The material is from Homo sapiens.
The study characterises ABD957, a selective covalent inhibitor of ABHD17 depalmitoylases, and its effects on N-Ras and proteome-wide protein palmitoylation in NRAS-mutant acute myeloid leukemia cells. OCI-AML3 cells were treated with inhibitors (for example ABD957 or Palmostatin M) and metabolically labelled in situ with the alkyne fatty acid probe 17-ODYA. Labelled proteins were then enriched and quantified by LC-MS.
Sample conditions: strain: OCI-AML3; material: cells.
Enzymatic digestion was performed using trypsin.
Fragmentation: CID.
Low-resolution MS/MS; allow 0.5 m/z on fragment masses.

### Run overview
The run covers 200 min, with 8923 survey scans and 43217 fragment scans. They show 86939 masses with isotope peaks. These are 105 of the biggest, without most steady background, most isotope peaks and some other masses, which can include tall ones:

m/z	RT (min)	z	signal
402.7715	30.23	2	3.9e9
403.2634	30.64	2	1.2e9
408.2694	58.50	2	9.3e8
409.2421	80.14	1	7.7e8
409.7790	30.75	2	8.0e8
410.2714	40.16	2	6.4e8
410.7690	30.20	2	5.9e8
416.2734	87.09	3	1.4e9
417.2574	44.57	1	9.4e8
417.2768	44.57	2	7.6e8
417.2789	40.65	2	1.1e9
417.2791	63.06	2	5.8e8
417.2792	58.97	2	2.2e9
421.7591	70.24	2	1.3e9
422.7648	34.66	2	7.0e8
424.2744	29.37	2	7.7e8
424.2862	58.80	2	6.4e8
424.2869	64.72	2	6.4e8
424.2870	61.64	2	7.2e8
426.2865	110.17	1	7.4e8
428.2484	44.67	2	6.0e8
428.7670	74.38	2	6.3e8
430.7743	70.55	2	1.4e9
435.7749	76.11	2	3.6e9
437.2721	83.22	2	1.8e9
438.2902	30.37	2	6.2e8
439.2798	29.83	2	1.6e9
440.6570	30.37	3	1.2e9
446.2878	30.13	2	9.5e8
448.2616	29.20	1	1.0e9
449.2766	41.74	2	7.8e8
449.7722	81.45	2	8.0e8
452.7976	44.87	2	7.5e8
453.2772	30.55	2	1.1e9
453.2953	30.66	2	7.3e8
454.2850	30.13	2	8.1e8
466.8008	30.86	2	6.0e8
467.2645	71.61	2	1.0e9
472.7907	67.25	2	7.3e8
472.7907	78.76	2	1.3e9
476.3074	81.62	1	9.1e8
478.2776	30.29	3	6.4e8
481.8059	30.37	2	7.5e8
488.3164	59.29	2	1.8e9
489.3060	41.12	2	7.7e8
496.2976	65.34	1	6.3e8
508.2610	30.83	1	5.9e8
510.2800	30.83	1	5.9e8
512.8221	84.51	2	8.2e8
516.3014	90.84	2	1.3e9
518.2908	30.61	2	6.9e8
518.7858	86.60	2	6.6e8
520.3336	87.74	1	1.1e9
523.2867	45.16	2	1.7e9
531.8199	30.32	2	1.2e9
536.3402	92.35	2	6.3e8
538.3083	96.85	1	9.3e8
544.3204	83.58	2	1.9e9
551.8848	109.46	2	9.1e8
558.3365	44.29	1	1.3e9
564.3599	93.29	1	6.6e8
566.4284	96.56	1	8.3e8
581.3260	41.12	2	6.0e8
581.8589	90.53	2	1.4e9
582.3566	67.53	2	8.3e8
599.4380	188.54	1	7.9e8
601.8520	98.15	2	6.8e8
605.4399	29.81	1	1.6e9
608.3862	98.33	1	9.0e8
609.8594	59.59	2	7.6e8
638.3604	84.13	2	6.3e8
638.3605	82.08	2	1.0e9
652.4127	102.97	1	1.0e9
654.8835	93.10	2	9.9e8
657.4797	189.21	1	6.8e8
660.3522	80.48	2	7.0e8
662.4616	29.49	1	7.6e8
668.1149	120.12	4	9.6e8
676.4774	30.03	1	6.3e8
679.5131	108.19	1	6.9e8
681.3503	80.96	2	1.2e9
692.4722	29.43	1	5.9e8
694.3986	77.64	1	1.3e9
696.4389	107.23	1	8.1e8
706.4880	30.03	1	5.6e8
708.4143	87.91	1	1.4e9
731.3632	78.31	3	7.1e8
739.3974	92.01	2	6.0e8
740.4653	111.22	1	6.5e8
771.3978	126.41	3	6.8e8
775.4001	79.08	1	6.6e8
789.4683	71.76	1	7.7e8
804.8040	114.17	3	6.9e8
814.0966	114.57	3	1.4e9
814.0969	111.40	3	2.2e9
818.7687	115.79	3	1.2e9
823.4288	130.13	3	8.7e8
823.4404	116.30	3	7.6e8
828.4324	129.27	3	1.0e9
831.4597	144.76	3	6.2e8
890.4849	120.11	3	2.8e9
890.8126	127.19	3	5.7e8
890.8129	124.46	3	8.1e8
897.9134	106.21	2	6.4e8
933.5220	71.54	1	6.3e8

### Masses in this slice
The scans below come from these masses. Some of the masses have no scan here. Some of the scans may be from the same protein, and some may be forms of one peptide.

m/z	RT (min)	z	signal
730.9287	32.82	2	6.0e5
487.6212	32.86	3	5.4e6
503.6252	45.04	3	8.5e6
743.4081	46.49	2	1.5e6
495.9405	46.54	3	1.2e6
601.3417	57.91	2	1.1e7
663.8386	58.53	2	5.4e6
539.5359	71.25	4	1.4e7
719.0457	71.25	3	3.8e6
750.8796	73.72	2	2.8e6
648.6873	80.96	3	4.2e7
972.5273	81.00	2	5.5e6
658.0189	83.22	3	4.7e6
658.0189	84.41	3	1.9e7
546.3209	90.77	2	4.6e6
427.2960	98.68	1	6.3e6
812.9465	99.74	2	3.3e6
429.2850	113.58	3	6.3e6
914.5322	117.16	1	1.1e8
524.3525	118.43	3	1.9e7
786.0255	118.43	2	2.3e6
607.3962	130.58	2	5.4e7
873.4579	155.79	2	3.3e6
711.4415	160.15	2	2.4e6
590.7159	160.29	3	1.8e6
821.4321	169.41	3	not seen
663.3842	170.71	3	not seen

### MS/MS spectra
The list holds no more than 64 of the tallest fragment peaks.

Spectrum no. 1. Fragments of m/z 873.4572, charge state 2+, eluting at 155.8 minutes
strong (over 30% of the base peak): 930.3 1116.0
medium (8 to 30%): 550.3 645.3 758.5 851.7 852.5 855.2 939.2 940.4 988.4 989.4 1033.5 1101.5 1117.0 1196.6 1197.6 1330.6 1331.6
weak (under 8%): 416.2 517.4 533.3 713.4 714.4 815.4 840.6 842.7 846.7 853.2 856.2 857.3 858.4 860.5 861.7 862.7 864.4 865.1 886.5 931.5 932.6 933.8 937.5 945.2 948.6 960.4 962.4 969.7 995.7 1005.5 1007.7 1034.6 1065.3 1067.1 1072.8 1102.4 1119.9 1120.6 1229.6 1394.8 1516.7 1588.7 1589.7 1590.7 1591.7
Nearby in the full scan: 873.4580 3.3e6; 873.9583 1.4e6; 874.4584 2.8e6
Proposed peptide: (+229.16)-WTQLGAFYPFMR
Assignment confidence: near certain
Assignments: y8+ = 988.4 | b8+ = 1196.6 | y11+ = 1330.6 | b7+ = 1033.5 | y9+ = 1101.5 | b3+ = 645.3 | b4+ = 758.5 | y11+ isotope = 1331.6 | y4+ = 550.3 | y8+ isotope = 989.4 | b8+ isotope = 1197.6 | b5+ = 815.4 | y10+ = 1229.6 | y6+ = 860.5 | b6+ = 886.5 | b1+ = 416.2 | y5+ = 713.4 | y4-NH3+ = 533.3 | p-H2O++ = 864.4 | y9+ isotope = 1102.4 | b2+ = 517.4 | b7+ isotope = 1034.6

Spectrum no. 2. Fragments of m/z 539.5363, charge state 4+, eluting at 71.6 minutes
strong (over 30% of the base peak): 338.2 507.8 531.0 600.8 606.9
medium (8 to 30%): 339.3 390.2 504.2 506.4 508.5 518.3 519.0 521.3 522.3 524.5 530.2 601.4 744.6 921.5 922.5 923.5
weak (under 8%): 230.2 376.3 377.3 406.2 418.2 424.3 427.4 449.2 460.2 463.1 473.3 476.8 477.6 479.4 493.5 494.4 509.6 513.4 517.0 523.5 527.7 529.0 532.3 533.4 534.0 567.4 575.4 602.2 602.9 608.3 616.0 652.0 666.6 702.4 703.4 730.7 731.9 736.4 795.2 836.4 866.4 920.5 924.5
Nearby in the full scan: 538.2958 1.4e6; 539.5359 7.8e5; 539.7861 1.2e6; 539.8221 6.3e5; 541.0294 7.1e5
Proposed peptide: (+229.16)-VTHTGQVYDDK(+229.16)DYR
Assignment confidence: very likely
Assignments: b12+++ or b9-H2O++ = 606.9 | y2+ = 338.2 | y10++ = 744.6 | y8++ = 652.0 | b7++ = 476.8 | b3+ = 567.4 | b9++ = 616.0

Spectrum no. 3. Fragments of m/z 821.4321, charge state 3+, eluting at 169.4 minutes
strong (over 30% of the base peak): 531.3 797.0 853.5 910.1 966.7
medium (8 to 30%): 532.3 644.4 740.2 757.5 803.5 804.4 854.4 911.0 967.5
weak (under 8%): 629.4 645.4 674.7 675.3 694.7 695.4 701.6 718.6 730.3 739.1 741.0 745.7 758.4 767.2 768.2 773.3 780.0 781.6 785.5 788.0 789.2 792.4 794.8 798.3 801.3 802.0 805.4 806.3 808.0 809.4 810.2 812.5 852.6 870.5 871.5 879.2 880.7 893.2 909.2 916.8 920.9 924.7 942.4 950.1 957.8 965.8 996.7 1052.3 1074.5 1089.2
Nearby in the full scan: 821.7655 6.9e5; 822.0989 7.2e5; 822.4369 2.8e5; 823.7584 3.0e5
Proposed peptide: (+229.16)-APAAC(+57.02)LNFNC(+57.02)MLILLPVC(+57.02)R
Assignment confidence: very likely
Assignments: b14++ = 910.1 | b13++ = 853.5 | y4+ = 531.3 | b15++ = 966.7 | b12++ = 797.0 | y5+ = 644.4 | y4+ isotope = 532.3 | y6+ = 757.5 | b11++ = 740.2 | y5+ isotope = 645.4 | y7+ = 870.5 | y6+ isotope = 758.4 | b8+ = 1074.5 | y7+ isotope = 871.5

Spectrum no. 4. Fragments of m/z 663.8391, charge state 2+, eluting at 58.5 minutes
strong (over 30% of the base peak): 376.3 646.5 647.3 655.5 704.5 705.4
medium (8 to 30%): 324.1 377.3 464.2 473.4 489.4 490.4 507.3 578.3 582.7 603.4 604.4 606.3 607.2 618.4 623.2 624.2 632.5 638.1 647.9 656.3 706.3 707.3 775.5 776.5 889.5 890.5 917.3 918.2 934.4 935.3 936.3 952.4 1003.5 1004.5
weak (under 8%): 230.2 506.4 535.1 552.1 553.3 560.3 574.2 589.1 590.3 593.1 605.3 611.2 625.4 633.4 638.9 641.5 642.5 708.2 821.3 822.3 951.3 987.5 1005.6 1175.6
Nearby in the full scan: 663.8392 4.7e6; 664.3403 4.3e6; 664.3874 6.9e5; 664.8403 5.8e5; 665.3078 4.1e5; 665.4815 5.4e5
Proposed peptide: YC(+57.02)NNATNLK(+229.16)
Assignment confidence: near certain
Assignments: y1+ = 376.3 | y4+ = 704.5 | y3+ = 603.4 | y2+ = 489.4 | y1+ isotope = 377.3 | y7+ = 1003.5 | b5+ = 623.2 | y5+ = 775.5 | b8-NH3+ = 934.4 | b2+ = 324.1 | y6+ = 889.5 | b5-NH3+ = 606.3 | b4+ = 552.1 | b8+ = 951.3 | b7-NH3+ = 821.3 | b4-NH3+ = 535.1

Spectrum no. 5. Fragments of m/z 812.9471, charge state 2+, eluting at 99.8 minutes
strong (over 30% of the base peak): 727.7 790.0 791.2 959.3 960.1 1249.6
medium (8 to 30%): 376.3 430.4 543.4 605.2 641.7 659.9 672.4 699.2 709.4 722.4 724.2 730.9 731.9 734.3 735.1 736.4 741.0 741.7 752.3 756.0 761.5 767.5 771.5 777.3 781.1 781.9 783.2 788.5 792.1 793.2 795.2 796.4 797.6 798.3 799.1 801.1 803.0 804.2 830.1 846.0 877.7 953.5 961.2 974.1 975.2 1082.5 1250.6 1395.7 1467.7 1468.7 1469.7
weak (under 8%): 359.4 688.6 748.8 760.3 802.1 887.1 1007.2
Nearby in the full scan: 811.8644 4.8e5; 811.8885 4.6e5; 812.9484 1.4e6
Proposed peptide: (+229.16)-EAIEGT(+27.99)YIDK(+229.16)
Assignment confidence: long shot
Assignments: b9+ = 1249.6 | y1+ = 376.3 | p-H2O++ = 804.2 | y6+ = 953.5 | y4+ = 767.5 | b4+ = 672.4 | y7+ = 1082.5 | b2+ = 430.4 | b3+ = 543.4 | b9+ isotope = 1250.6

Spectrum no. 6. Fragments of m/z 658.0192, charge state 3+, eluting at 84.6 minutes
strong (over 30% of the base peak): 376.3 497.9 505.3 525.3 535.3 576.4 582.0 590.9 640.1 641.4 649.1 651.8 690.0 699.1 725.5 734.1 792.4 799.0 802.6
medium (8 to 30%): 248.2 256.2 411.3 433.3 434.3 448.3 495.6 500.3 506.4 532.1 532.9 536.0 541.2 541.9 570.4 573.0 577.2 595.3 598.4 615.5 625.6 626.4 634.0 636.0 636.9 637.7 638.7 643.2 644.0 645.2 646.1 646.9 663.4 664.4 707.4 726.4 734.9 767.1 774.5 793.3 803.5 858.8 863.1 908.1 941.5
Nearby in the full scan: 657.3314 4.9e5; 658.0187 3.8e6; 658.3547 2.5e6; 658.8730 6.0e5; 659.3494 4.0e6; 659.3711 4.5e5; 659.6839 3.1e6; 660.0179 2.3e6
Proposed peptide: (+229.16)-NIIHGS(+27.99)DSVESAEK(+229.16)
Assignment confidence: likely
Runners-up: (+229.16)-NIIHGSDS(+27.99)VESAEK(+229.16) - long shot
Assignments (first sequence): b11++ = 699.1 | b13++ = 799.0 | y2+ = 505.3 | y5+ = 792.4 | y3+ = 576.4 | b7++ = 497.9 | b9++ = 590.9 | y1+ = 376.3 | b8++ = 541.2 | y2+ isotope = 506.4 | y3+ isotope = 577.2 | y4+ = 663.4 | b3+ = 570.4 | y5+ isotope = 793.3 | y4+ isotope = 664.4 | b4+ = 707.4

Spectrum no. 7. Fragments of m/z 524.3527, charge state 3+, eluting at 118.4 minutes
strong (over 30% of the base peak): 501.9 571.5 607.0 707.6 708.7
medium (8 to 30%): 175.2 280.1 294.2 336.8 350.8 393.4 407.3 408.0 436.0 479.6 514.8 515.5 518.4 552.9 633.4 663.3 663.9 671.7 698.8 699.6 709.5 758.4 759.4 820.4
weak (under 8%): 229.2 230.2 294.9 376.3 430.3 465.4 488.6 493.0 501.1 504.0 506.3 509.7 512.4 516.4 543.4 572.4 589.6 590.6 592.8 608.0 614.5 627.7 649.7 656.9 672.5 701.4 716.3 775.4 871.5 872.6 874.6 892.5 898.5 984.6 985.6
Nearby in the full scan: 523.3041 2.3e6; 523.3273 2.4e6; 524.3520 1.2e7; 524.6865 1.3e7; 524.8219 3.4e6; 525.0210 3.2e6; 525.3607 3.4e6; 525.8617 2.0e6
Proposed peptide: (+229.16)-K(+229.16)LLGSALALAR
Assignment confidence: near certain
Assignments: b8++ = 607.0 | b7++ = 571.5 | b2++ = 350.8 | y8+ = 758.4 | b3++ = 407.3 | p-H2O+++ = 518.4 | b9++ = 663.3 | b6++ = 514.8 | b5++ = 479.6 | b1++ = 294.2 | y8+ isotope = 759.4 | y1+ = 175.2 | b4++ = 436.0 | y9+ = 871.5 | y10+ = 984.6 | y7+ = 701.4 | y4+ = 430.3 | y5+ = 543.4 | y10++ = 493.0 | y2-NH3+ = 229.2 | y6+ = 614.5 | y9+ isotope = 872.6 | y10+ isotope = 985.6

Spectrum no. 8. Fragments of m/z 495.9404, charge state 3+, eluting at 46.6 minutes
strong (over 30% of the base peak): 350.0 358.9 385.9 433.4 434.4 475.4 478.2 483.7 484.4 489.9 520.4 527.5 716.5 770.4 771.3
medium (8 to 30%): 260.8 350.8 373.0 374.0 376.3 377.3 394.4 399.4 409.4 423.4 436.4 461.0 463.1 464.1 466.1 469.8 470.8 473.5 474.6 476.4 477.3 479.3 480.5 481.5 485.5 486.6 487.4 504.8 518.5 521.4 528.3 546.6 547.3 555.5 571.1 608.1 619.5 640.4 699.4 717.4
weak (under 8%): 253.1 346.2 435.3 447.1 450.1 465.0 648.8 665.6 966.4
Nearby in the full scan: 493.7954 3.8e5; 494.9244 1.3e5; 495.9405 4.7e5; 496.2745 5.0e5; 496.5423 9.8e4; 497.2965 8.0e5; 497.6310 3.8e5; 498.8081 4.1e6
Proposed peptide: (+42.01)-M(+15.99)RPQQAPVSGK(+229.16)
Assignment confidence: near certain
Assignments: y5++ = 358.9 | b9++ = 527.5 | y3+ = 520.4 | b8++ = 483.7 | b6+ = 770.4 | p-H2O+++ = 489.9 | b6++ = 385.9 | y2+ = 433.4 | y5+ = 716.5 | b5++ or y5-H2O++ = 350.0 | b6+ isotope = 771.3 | y1+ = 376.3 | b5+ = 699.4 | y4+ = 619.5 | y3+ isotope = 521.4 | y6++ = 394.4 | y3++ = 260.8 | y5+ isotope = 717.4 | y9++ = 571.1 | b8+ = 966.4 | y10++ = 648.8 | b2+ = 346.2

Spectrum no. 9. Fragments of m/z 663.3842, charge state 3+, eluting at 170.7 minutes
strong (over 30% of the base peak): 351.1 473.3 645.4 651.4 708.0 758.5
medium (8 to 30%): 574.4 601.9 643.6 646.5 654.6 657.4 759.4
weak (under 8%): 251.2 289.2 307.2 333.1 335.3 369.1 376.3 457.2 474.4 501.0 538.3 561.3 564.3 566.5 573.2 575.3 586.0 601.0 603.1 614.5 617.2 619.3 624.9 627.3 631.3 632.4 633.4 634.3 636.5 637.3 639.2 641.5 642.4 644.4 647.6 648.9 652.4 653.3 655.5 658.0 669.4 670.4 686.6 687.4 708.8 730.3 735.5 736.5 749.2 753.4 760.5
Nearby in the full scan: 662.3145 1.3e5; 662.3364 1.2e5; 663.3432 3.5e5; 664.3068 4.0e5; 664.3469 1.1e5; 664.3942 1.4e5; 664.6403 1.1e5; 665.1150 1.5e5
Proposed peptide: (+229.16)-SYFPYLMAVLTPK(+229.16)
Assignment confidence: very likely
Assignments: b11++ = 758.5 | y2+ = 473.3 | b10++ = 708.0 | b9++ = 651.4 | b8++ = 601.9 | p-H2O+++ = 657.4 | y3+ = 574.4 | y2+ isotope = 474.4 | y3+ isotope = 575.3 | y4+ = 687.4 | y1+ = 376.3 | b3+ = 627.3

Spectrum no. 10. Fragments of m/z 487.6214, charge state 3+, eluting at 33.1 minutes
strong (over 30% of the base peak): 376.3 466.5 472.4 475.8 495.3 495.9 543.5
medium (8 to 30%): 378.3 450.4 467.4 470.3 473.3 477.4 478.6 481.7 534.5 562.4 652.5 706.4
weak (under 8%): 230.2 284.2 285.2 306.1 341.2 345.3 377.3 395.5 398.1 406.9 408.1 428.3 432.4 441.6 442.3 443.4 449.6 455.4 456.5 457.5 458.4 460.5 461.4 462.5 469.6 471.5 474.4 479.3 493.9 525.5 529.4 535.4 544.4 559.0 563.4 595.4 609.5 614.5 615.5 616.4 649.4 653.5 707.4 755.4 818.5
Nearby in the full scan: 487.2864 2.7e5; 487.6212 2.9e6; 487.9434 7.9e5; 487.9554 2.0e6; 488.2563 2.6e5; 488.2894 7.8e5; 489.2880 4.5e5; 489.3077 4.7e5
Proposed peptide: NK(+229.16)PGEGSSVK(+229.16)
Assignment confidence: near certain
Assignments: b2+ = 472.4 | y8++ = 495.3 | b9++ = 543.5 | y1+ = 376.3 | p-H2O+++ = 481.7 | b7++ = 450.4 | b9-H2O++ = 534.5 | b2+ isotope = 473.3 | y3+ = 562.4 | y5+ = 706.4 | b5++ = 378.3 | y1+ isotope = 377.3 | y4+ = 649.4 | b8++ = 493.9 | y3+ isotope = 563.4 | y5+ isotope = 707.4 | b5+ = 755.4

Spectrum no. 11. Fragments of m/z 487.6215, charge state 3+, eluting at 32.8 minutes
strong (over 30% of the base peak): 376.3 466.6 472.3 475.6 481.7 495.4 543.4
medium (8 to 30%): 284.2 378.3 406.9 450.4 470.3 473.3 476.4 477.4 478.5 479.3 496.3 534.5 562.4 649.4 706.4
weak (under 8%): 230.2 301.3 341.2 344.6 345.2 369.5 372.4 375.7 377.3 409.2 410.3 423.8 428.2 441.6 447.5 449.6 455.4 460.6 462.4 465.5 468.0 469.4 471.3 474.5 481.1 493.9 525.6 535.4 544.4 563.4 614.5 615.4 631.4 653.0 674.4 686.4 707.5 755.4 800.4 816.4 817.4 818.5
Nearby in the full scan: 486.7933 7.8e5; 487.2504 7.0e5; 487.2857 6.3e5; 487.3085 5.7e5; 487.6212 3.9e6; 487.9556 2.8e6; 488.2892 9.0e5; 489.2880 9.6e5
Same precursor as scan 10 and at about the same time. Shared peaks include scan 10's b5++, b7++, b9++, y1+, y3+, y4+, y5+ and y8++.
Proposed peptide: NK(+229.16)PGEGSSVK(+229.16)
Assignment confidence: near certain
Assignments: y8++ = 495.4 | b2+ = 472.3 | y2+ = 475.6 | b9++ = 543.4 | y1+ = 376.3 | p-H2O+++ = 481.7 | b7++ = 450.4 | b9-H2O++ = 534.5 | b2+ isotope = 473.3 | y3+ = 562.4 | y5+ = 706.4 | b5++ = 378.3 | b6++ = 406.9 | y4+ = 649.4 | y1+ isotope = 377.3 | y3+ isotope = 563.4 | y5+ isotope = 707.5 | b5+ = 755.4

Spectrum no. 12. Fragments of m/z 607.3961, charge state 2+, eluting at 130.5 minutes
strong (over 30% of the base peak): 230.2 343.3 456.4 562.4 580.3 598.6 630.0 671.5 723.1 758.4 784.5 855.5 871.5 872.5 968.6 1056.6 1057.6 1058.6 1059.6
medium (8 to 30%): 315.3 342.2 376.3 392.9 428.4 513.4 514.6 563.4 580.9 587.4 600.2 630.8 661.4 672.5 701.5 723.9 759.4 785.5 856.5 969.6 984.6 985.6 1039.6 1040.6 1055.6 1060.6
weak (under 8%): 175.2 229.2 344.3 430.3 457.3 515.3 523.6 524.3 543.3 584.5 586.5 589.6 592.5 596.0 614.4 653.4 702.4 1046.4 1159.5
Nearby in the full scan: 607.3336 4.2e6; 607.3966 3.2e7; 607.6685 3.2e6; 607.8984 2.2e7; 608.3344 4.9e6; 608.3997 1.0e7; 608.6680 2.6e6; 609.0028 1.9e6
Compared with scan 7, this peptide measures about 357.26 Da lighter. Recurring here: that scan's y1+, y4+, y5+, y6+, y7+, y8+ and y9+.
Proposed peptide: (+229.16)-LLGSALALAR
Assignment confidence: near certain
Assignments: y9+ = 871.5 | y8+ = 758.4 | b7+ = 855.5 | b1+ = 343.3 | y9+ isotope = 872.5 | b5+ = 671.5 | b2+ = 456.4 | p-H2O++ = 598.6 | b8+ = 968.6 | b6+ = 784.5 | y8+ isotope = 759.4 | b9+ = 1039.6 | a1+ = 315.3 | b7+ isotope = 856.5 | a2+ = 428.4 | y7+ = 701.5 | b3+ = 513.4 | b8+ isotope = 969.6 | y3-NH3+ or y7-H2O++ = 342.2 | b9+ isotope = 1040.6 | b6+ isotope = 785.5 | b4+ = 600.2 | b5+ isotope = 672.5 | y1+ = 175.2 | y2-NH3+ = 229.2 | b2+ isotope = 457.3 | y5+ = 543.3 | y6+ = 614.4 | b5-H2O+ = 653.4 | y4+ = 430.3 | y7+ isotope = 702.4

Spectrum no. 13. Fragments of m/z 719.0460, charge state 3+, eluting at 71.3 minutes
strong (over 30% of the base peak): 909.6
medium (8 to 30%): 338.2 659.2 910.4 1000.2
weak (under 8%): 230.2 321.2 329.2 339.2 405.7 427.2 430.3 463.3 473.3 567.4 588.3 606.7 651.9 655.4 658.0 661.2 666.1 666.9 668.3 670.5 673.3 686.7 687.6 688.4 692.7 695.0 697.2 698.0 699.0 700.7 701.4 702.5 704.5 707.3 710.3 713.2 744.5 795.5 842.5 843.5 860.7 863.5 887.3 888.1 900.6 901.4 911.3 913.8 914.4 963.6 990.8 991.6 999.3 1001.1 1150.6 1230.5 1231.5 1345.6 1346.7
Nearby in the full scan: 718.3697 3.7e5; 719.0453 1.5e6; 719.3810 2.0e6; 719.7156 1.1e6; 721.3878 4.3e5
Proposed peptide: (+229.16)-VTHTGQVYDDK(+229.16)DYR
Assignment confidence: near certain
Assignments: b12++ = 909.6 | y2+ = 338.2 | y5++ = 463.3 | b12-H2O++ = 900.6 | b9+ = 1230.5 | b10+ = 1345.6 | b3+ = 567.4 | b9+ isotope = 1231.5 | y4++ = 405.7 | b10+ isotope = 1346.7

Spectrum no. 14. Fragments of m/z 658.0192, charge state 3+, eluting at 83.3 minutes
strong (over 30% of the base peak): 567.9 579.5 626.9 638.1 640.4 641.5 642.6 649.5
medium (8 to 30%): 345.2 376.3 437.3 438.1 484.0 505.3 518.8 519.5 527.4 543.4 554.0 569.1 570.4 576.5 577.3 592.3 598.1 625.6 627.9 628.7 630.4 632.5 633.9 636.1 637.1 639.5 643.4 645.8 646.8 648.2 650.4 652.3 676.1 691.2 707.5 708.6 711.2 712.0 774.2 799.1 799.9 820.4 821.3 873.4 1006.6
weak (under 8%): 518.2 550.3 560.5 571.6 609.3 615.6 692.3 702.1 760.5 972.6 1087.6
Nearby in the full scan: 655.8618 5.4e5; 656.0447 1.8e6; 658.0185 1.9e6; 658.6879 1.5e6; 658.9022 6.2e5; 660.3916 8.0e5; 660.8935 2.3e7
Proposed peptide: (+229.16)-NIIHGSDSVES(+27.99)AEK(+229.16)
Assignment confidence: very likely
Assignments: b10++ = 641.5 | b9-H2O++ = 567.9 | y5+ = 820.4 | b7++ = 484.0 | b3+ = 570.4 | y4+ = 691.2 | p-H2O+++ = 652.3 | y5+ isotope = 821.3 | b8++ = 527.4 | y3+ = 576.5 | y2+ = 505.3 | y1+ = 376.3 | b13++ = 799.1 | b4+ = 707.5 | y7+ = 1006.6 | y4+ isotope = 692.3 | y11++ = 702.1

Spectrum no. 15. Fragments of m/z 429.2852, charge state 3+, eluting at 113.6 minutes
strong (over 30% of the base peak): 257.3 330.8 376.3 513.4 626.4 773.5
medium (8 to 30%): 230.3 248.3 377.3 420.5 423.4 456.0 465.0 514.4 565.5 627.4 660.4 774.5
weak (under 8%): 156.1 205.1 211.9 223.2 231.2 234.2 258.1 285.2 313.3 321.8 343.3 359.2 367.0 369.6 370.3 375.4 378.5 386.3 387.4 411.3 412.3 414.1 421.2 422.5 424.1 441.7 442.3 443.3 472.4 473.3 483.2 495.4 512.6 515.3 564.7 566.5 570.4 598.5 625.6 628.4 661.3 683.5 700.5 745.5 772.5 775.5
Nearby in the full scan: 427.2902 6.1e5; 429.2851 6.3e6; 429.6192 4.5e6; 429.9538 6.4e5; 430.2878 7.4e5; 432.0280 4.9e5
Proposed peptide: (+229.16)-LGIFLHK(+229.16)
Assignment confidence: near certain
Assignments: y2+ or b3+ = 513.4 | y2++ or b3++ = 257.3 | y1+ = 376.3 | y3+ = 626.4 | y4+ or b5+ = 773.5 | b4++ = 330.8 | y3+ isotope = 627.4 | b6++ = 456.0 | p-H2O+++ = 423.4 | y1+ isotope = 377.3 | b4+ = 660.4 | b4+ isotope = 661.3 | y6++ = 472.4 | b1+ = 343.3

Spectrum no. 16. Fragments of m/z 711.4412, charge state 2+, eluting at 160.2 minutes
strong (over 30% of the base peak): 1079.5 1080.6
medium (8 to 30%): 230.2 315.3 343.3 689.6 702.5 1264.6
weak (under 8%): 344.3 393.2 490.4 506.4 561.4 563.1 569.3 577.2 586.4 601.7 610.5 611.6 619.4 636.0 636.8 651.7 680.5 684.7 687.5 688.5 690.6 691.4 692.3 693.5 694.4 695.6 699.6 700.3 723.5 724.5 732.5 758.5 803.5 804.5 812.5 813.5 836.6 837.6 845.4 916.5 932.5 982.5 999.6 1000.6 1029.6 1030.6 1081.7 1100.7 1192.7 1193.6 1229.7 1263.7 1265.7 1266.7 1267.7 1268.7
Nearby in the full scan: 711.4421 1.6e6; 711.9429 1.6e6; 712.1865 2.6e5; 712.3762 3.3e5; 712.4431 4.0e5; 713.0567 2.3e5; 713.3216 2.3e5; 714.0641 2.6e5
Proposed peptide: (+229.16)-LPGLILYTFR
Assignment confidence: near certain
Assignments: y9+ = 1079.5 | y9+ isotope = 1080.6 | b1+ = 343.3 | a1+ = 315.3 | p-H2O++ = 702.5 | b6+ = 836.6 | b5+ = 723.5 | b4+ = 610.5 | b7+ = 999.6 | y4+ = 586.4 | b6+ isotope = 837.6 | y6+ = 812.5 | b5+ isotope = 724.5 | b8+ = 1100.7 | y4-NH3+ = 569.3 | b7+ isotope = 1000.6 | y6+ isotope = 813.5

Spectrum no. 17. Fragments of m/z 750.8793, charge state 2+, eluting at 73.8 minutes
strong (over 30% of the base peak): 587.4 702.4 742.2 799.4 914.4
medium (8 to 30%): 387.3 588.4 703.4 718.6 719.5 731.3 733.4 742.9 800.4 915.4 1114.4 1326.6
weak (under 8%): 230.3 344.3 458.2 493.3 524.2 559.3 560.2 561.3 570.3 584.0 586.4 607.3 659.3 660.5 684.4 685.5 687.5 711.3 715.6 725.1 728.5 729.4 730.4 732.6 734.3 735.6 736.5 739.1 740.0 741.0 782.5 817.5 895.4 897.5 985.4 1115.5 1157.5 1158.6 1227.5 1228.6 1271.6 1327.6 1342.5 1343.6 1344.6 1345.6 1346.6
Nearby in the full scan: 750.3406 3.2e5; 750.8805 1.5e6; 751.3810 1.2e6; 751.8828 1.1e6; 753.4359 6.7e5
Proposed peptide: (+229.16)-NGGEPDDAELVR
Assignment confidence: near certain
Assignments: y5+ = 587.4 | y8+ = 914.4 | p-H2O++ = 742.2 | y6+ = 702.4 | b6+ = 799.4 | y8+ isotope = 915.4 | y5+ isotope = 588.4 | b9+ = 1114.4 | b11+ = 1326.6 | y6+ isotope = 703.4 | y3+ = 387.3 | a4+ = 559.3 | y11+ = 1157.5 | b10+ = 1227.5 | b1+ = 344.3 | b9+ isotope = 1115.5 | b3+ = 458.2 | b8+ = 985.4 | y11+ isotope = 1158.6 | b11+ isotope = 1327.6 | y7+ = 817.5 | b10+ isotope = 1228.6

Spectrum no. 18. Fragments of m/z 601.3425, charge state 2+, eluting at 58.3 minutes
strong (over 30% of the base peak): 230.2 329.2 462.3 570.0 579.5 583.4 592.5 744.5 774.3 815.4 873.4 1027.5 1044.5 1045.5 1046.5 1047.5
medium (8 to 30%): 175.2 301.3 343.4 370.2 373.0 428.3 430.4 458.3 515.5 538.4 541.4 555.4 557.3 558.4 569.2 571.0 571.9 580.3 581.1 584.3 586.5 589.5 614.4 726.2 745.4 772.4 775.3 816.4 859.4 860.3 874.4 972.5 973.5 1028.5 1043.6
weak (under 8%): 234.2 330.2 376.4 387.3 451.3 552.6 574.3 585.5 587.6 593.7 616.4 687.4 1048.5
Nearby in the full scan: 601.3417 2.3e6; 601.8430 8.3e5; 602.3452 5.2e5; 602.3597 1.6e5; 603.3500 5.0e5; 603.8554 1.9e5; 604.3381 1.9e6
Proposed peptide: (+229.16)-VVSTQAPDR
Assignment confidence: near certain
Assignments: p-H2O++ = 592.5 | b6+ = 815.4 | b8+ = 1027.5 | y8+ = 873.4 | b5+ = 744.5 | y7+ = 774.3 | b1+ = 329.2 | b8+ isotope = 1028.5 | b3+ = 515.5 | y8+ isotope = 874.4 | b2+ = 428.3 | b6+ isotope = 816.4 | y3-NH3+ = 370.2 | a1+ = 301.3 | b5+ isotope = 745.4 | y4+ = 458.3 | y1+ = 175.2 | y7+ isotope = 775.3 | y3+ = 387.3 | y6+ = 687.4 | b4+ = 616.4

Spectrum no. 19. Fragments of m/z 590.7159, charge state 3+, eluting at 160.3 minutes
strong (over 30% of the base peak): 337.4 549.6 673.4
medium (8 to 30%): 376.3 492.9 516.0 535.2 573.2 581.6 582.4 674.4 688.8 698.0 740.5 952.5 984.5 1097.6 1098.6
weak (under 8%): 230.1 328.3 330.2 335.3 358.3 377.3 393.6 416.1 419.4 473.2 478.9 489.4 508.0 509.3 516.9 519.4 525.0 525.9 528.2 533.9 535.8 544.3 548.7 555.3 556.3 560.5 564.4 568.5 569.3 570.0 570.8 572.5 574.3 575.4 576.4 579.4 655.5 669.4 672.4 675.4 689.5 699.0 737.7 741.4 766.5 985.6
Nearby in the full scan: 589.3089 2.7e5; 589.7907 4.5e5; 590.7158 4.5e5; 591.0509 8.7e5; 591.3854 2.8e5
Proposed peptide: (+229.16)-VGGIIAPFIPSLK(+229.16)
Assignment confidence: near certain
Assignments: b9++ = 549.6 | y4+ = 673.4 | y4++ = 337.4 | y4+ isotope = 674.4 | b8++ = 492.9 | y7++ = 516.0 | b6+ = 740.5 | b9+ = 1097.6 | y1+ = 376.3 | b9+ isotope = 1098.6 | b12++ = 698.0 | b8+ = 984.5 | y3+ = 576.4 | b6+ isotope = 741.4 | b8+ isotope = 985.6 | y2+ = 489.4 | b5+ = 669.4 | y1+ isotope = 377.3 | b7++ = 419.4 | b4+ = 556.3

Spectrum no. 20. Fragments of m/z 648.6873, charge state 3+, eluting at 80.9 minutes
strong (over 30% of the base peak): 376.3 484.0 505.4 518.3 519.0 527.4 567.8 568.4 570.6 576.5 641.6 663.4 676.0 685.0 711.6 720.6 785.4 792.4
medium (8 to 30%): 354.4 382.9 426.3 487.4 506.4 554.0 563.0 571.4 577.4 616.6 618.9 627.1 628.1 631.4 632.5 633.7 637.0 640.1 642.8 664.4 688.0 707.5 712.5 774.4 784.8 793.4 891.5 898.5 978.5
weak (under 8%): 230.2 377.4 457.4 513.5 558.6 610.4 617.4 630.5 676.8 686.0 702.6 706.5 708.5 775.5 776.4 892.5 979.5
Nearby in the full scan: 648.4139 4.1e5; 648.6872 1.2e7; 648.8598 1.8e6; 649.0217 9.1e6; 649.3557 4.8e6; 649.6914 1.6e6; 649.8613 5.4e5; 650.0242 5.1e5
Against scan 14, this peptide measures about 28.00 Da lighter. Shared peaks include scan 14's b3+, b4+, b7++, b8++, b10++, y1+, y2+ and y3+. Moved by the same mass, divided by the ion's charge: scan 14's b13++ to 784.8, y4+ to 663.4, y5+ to 792.4, y7+ to 978.5, y11++ to 688.0.
Proposed peptide: (+229.16)-NIIHGSDSVESAEK(+229.16)
Assignment confidence: near certain
Assignments: b12-H2O++ = 711.6 | b10++ = 641.6 | y5+ = 792.4 | y4+ = 663.4 | y2+ = 505.4 | b7++ = 484.0 | y3+ = 576.5 | b11++ = 685.0 | b8++ = 527.4 | b3+ = 570.6 | b12++ = 720.6 | y1+ = 376.3 | b13++ = 784.8 | y5+ isotope = 793.4 | y3+ isotope = 577.4 | p-H2O+++ = 642.8 | b4+ = 707.5 | y4+ isotope = 664.4 | b10-H2O++ = 632.5 | y5-H2O+ = 774.4 | y7+ = 978.5 | y2+ isotope = 506.4 | y6+ = 891.5 | b4++ = 354.4 | b6++ = 426.3 | y11++ = 688.0 | b3+ isotope = 571.4 | b5++ = 382.9 | y2-H2O+ = 487.4 | b4+ isotope = 708.5 | b2+ = 457.4 | y7+ isotope = 979.5 | y1+ isotope = 377.4 | y10-H2O++ = 610.4 | y6+ isotope = 892.5

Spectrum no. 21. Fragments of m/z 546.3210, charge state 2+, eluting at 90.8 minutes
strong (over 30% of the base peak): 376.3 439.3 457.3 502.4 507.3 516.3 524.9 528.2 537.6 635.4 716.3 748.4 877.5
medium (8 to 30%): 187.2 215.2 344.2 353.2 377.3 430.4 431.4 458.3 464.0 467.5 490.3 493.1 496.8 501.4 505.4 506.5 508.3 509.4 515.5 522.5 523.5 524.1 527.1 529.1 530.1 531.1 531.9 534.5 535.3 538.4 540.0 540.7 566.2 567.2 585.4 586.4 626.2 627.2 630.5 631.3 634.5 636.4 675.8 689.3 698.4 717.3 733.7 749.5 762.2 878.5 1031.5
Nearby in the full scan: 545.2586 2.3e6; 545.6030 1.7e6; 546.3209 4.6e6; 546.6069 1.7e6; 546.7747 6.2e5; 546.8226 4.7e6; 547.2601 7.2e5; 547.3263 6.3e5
Proposed peptide: TIELQMK(+229.16)
Assignment confidence: very likely
Assignments: y1+ = 376.3 | y2+ = 507.3 | y3+ = 635.4 | p-H2O++ = 537.6 | b4+ = 457.3 | y4+ = 748.4 | y5++ or b4-H2O+ = 439.3 | y5+ = 877.5 | b6+ = 716.3 | b5+ = 585.4 | b3+ = 344.2 | b6-H2O+ = 698.4 | y1+ isotope = 377.3 | a2+ = 187.2 | y2+ isotope = 508.3 | b2+ = 215.2 | y3+ isotope = 636.4 | y2-NH3+ = 490.3 | b6+ isotope = 717.3 | y5+ isotope = 878.5 | y4+ isotope = 749.5 | b4+ isotope = 458.3 | b5+ isotope = 586.4

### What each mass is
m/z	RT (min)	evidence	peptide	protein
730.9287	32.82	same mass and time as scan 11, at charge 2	NK(+229.16)PGEGSSVK(+229.16)	AKAP7
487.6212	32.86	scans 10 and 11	NK(+229.16)PGEGSSVK(+229.16)	AKAP7
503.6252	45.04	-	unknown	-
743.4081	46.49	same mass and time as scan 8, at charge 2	(+42.01)-M(+15.99)RPQQAPVSGK(+229.16)	GOLGA7
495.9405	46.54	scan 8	(+42.01)-M(+15.99)RPQQAPVSGK(+229.16)	GOLGA7
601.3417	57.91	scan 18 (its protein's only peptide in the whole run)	(+229.16)-VVSTQAPDR	GPAA1 (rests on one peptide)
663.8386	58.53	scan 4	YC(+57.02)NNATNLK(+229.16)	CYBB
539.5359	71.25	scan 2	(+229.16)-VTHTGQVYDDK(+229.16)DYR	NDUFS6
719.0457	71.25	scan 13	(+229.16)-VTHTGQVYDDK(+229.16)DYR	NDUFS6
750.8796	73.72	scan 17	(+229.16)-NGGEPDDAELVR	AKAP7
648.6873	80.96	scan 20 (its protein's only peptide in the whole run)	(+229.16)-NIIHGSDSVESAEK(+229.16)	NME1 (rests on one peptide)
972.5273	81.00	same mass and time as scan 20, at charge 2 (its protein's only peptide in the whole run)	(+229.16)-NIIHGSDSVESAEK(+229.16)	NME1 (rests on one peptide)
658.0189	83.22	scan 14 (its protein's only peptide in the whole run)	(+229.16)-NIIHGSDSVES(+27.99)AEK(+229.16)	NME1 (rests on one peptide)
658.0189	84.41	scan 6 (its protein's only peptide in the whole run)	(+229.16)-NIIHGS(+27.99)DSVESAEK(+229.16) (site uncertain)	NME1 (rests on one peptide)
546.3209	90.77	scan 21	TIELQMK(+229.16)	CYBB (or a close relative)
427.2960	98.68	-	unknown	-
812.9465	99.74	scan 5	(+229.16)-EAIEGT(+27.99)YIDK(+229.16) (only a guess)	RPS11, if the peptide is right
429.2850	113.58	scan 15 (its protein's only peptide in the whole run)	(+229.16)-LGIFLHK(+229.16)	RGS16 (rests on one peptide)
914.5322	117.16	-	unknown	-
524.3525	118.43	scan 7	(+229.16)-K(+229.16)LLGSALALAR	CYBB
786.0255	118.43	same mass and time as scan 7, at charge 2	(+229.16)-K(+229.16)LLGSALALAR	CYBB
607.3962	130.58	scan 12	(+229.16)-LLGSALALAR	CYBB
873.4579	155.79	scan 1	(+229.16)-WTQLGAFYPFMR	GAA
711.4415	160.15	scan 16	(+229.16)-LPGLILYTFR	TMEM63A
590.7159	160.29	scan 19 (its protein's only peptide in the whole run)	(+229.16)-VGGIIAPFIPSLK(+229.16)	SLC22A15 (rests on one peptide)
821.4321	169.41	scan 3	(+229.16)-APAAC(+57.02)LNFNC(+57.02)MLILLPVC(+57.02)R	CYBB
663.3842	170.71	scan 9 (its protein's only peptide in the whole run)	(+229.16)-SYFPYLMAVLTPK(+229.16)	TMT1B (rests on one peptide)

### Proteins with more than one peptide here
- Scans 3, 4, 7, 12 and 21: 5 peptides of NADPH oxidase 2 (CYBB, P04839). These scans cover residues 44-73, 307-313 and 427-435 of its 570 residues. 1 of the peptides could also come from a close relative.
- Scans 10, 11 and 17: 2 peptides of A-kinase anchor protein 7 isoforms alpha and beta (AKAP7, O43687). These scans cover residues 43-54 and 79-88 of its 104 residues.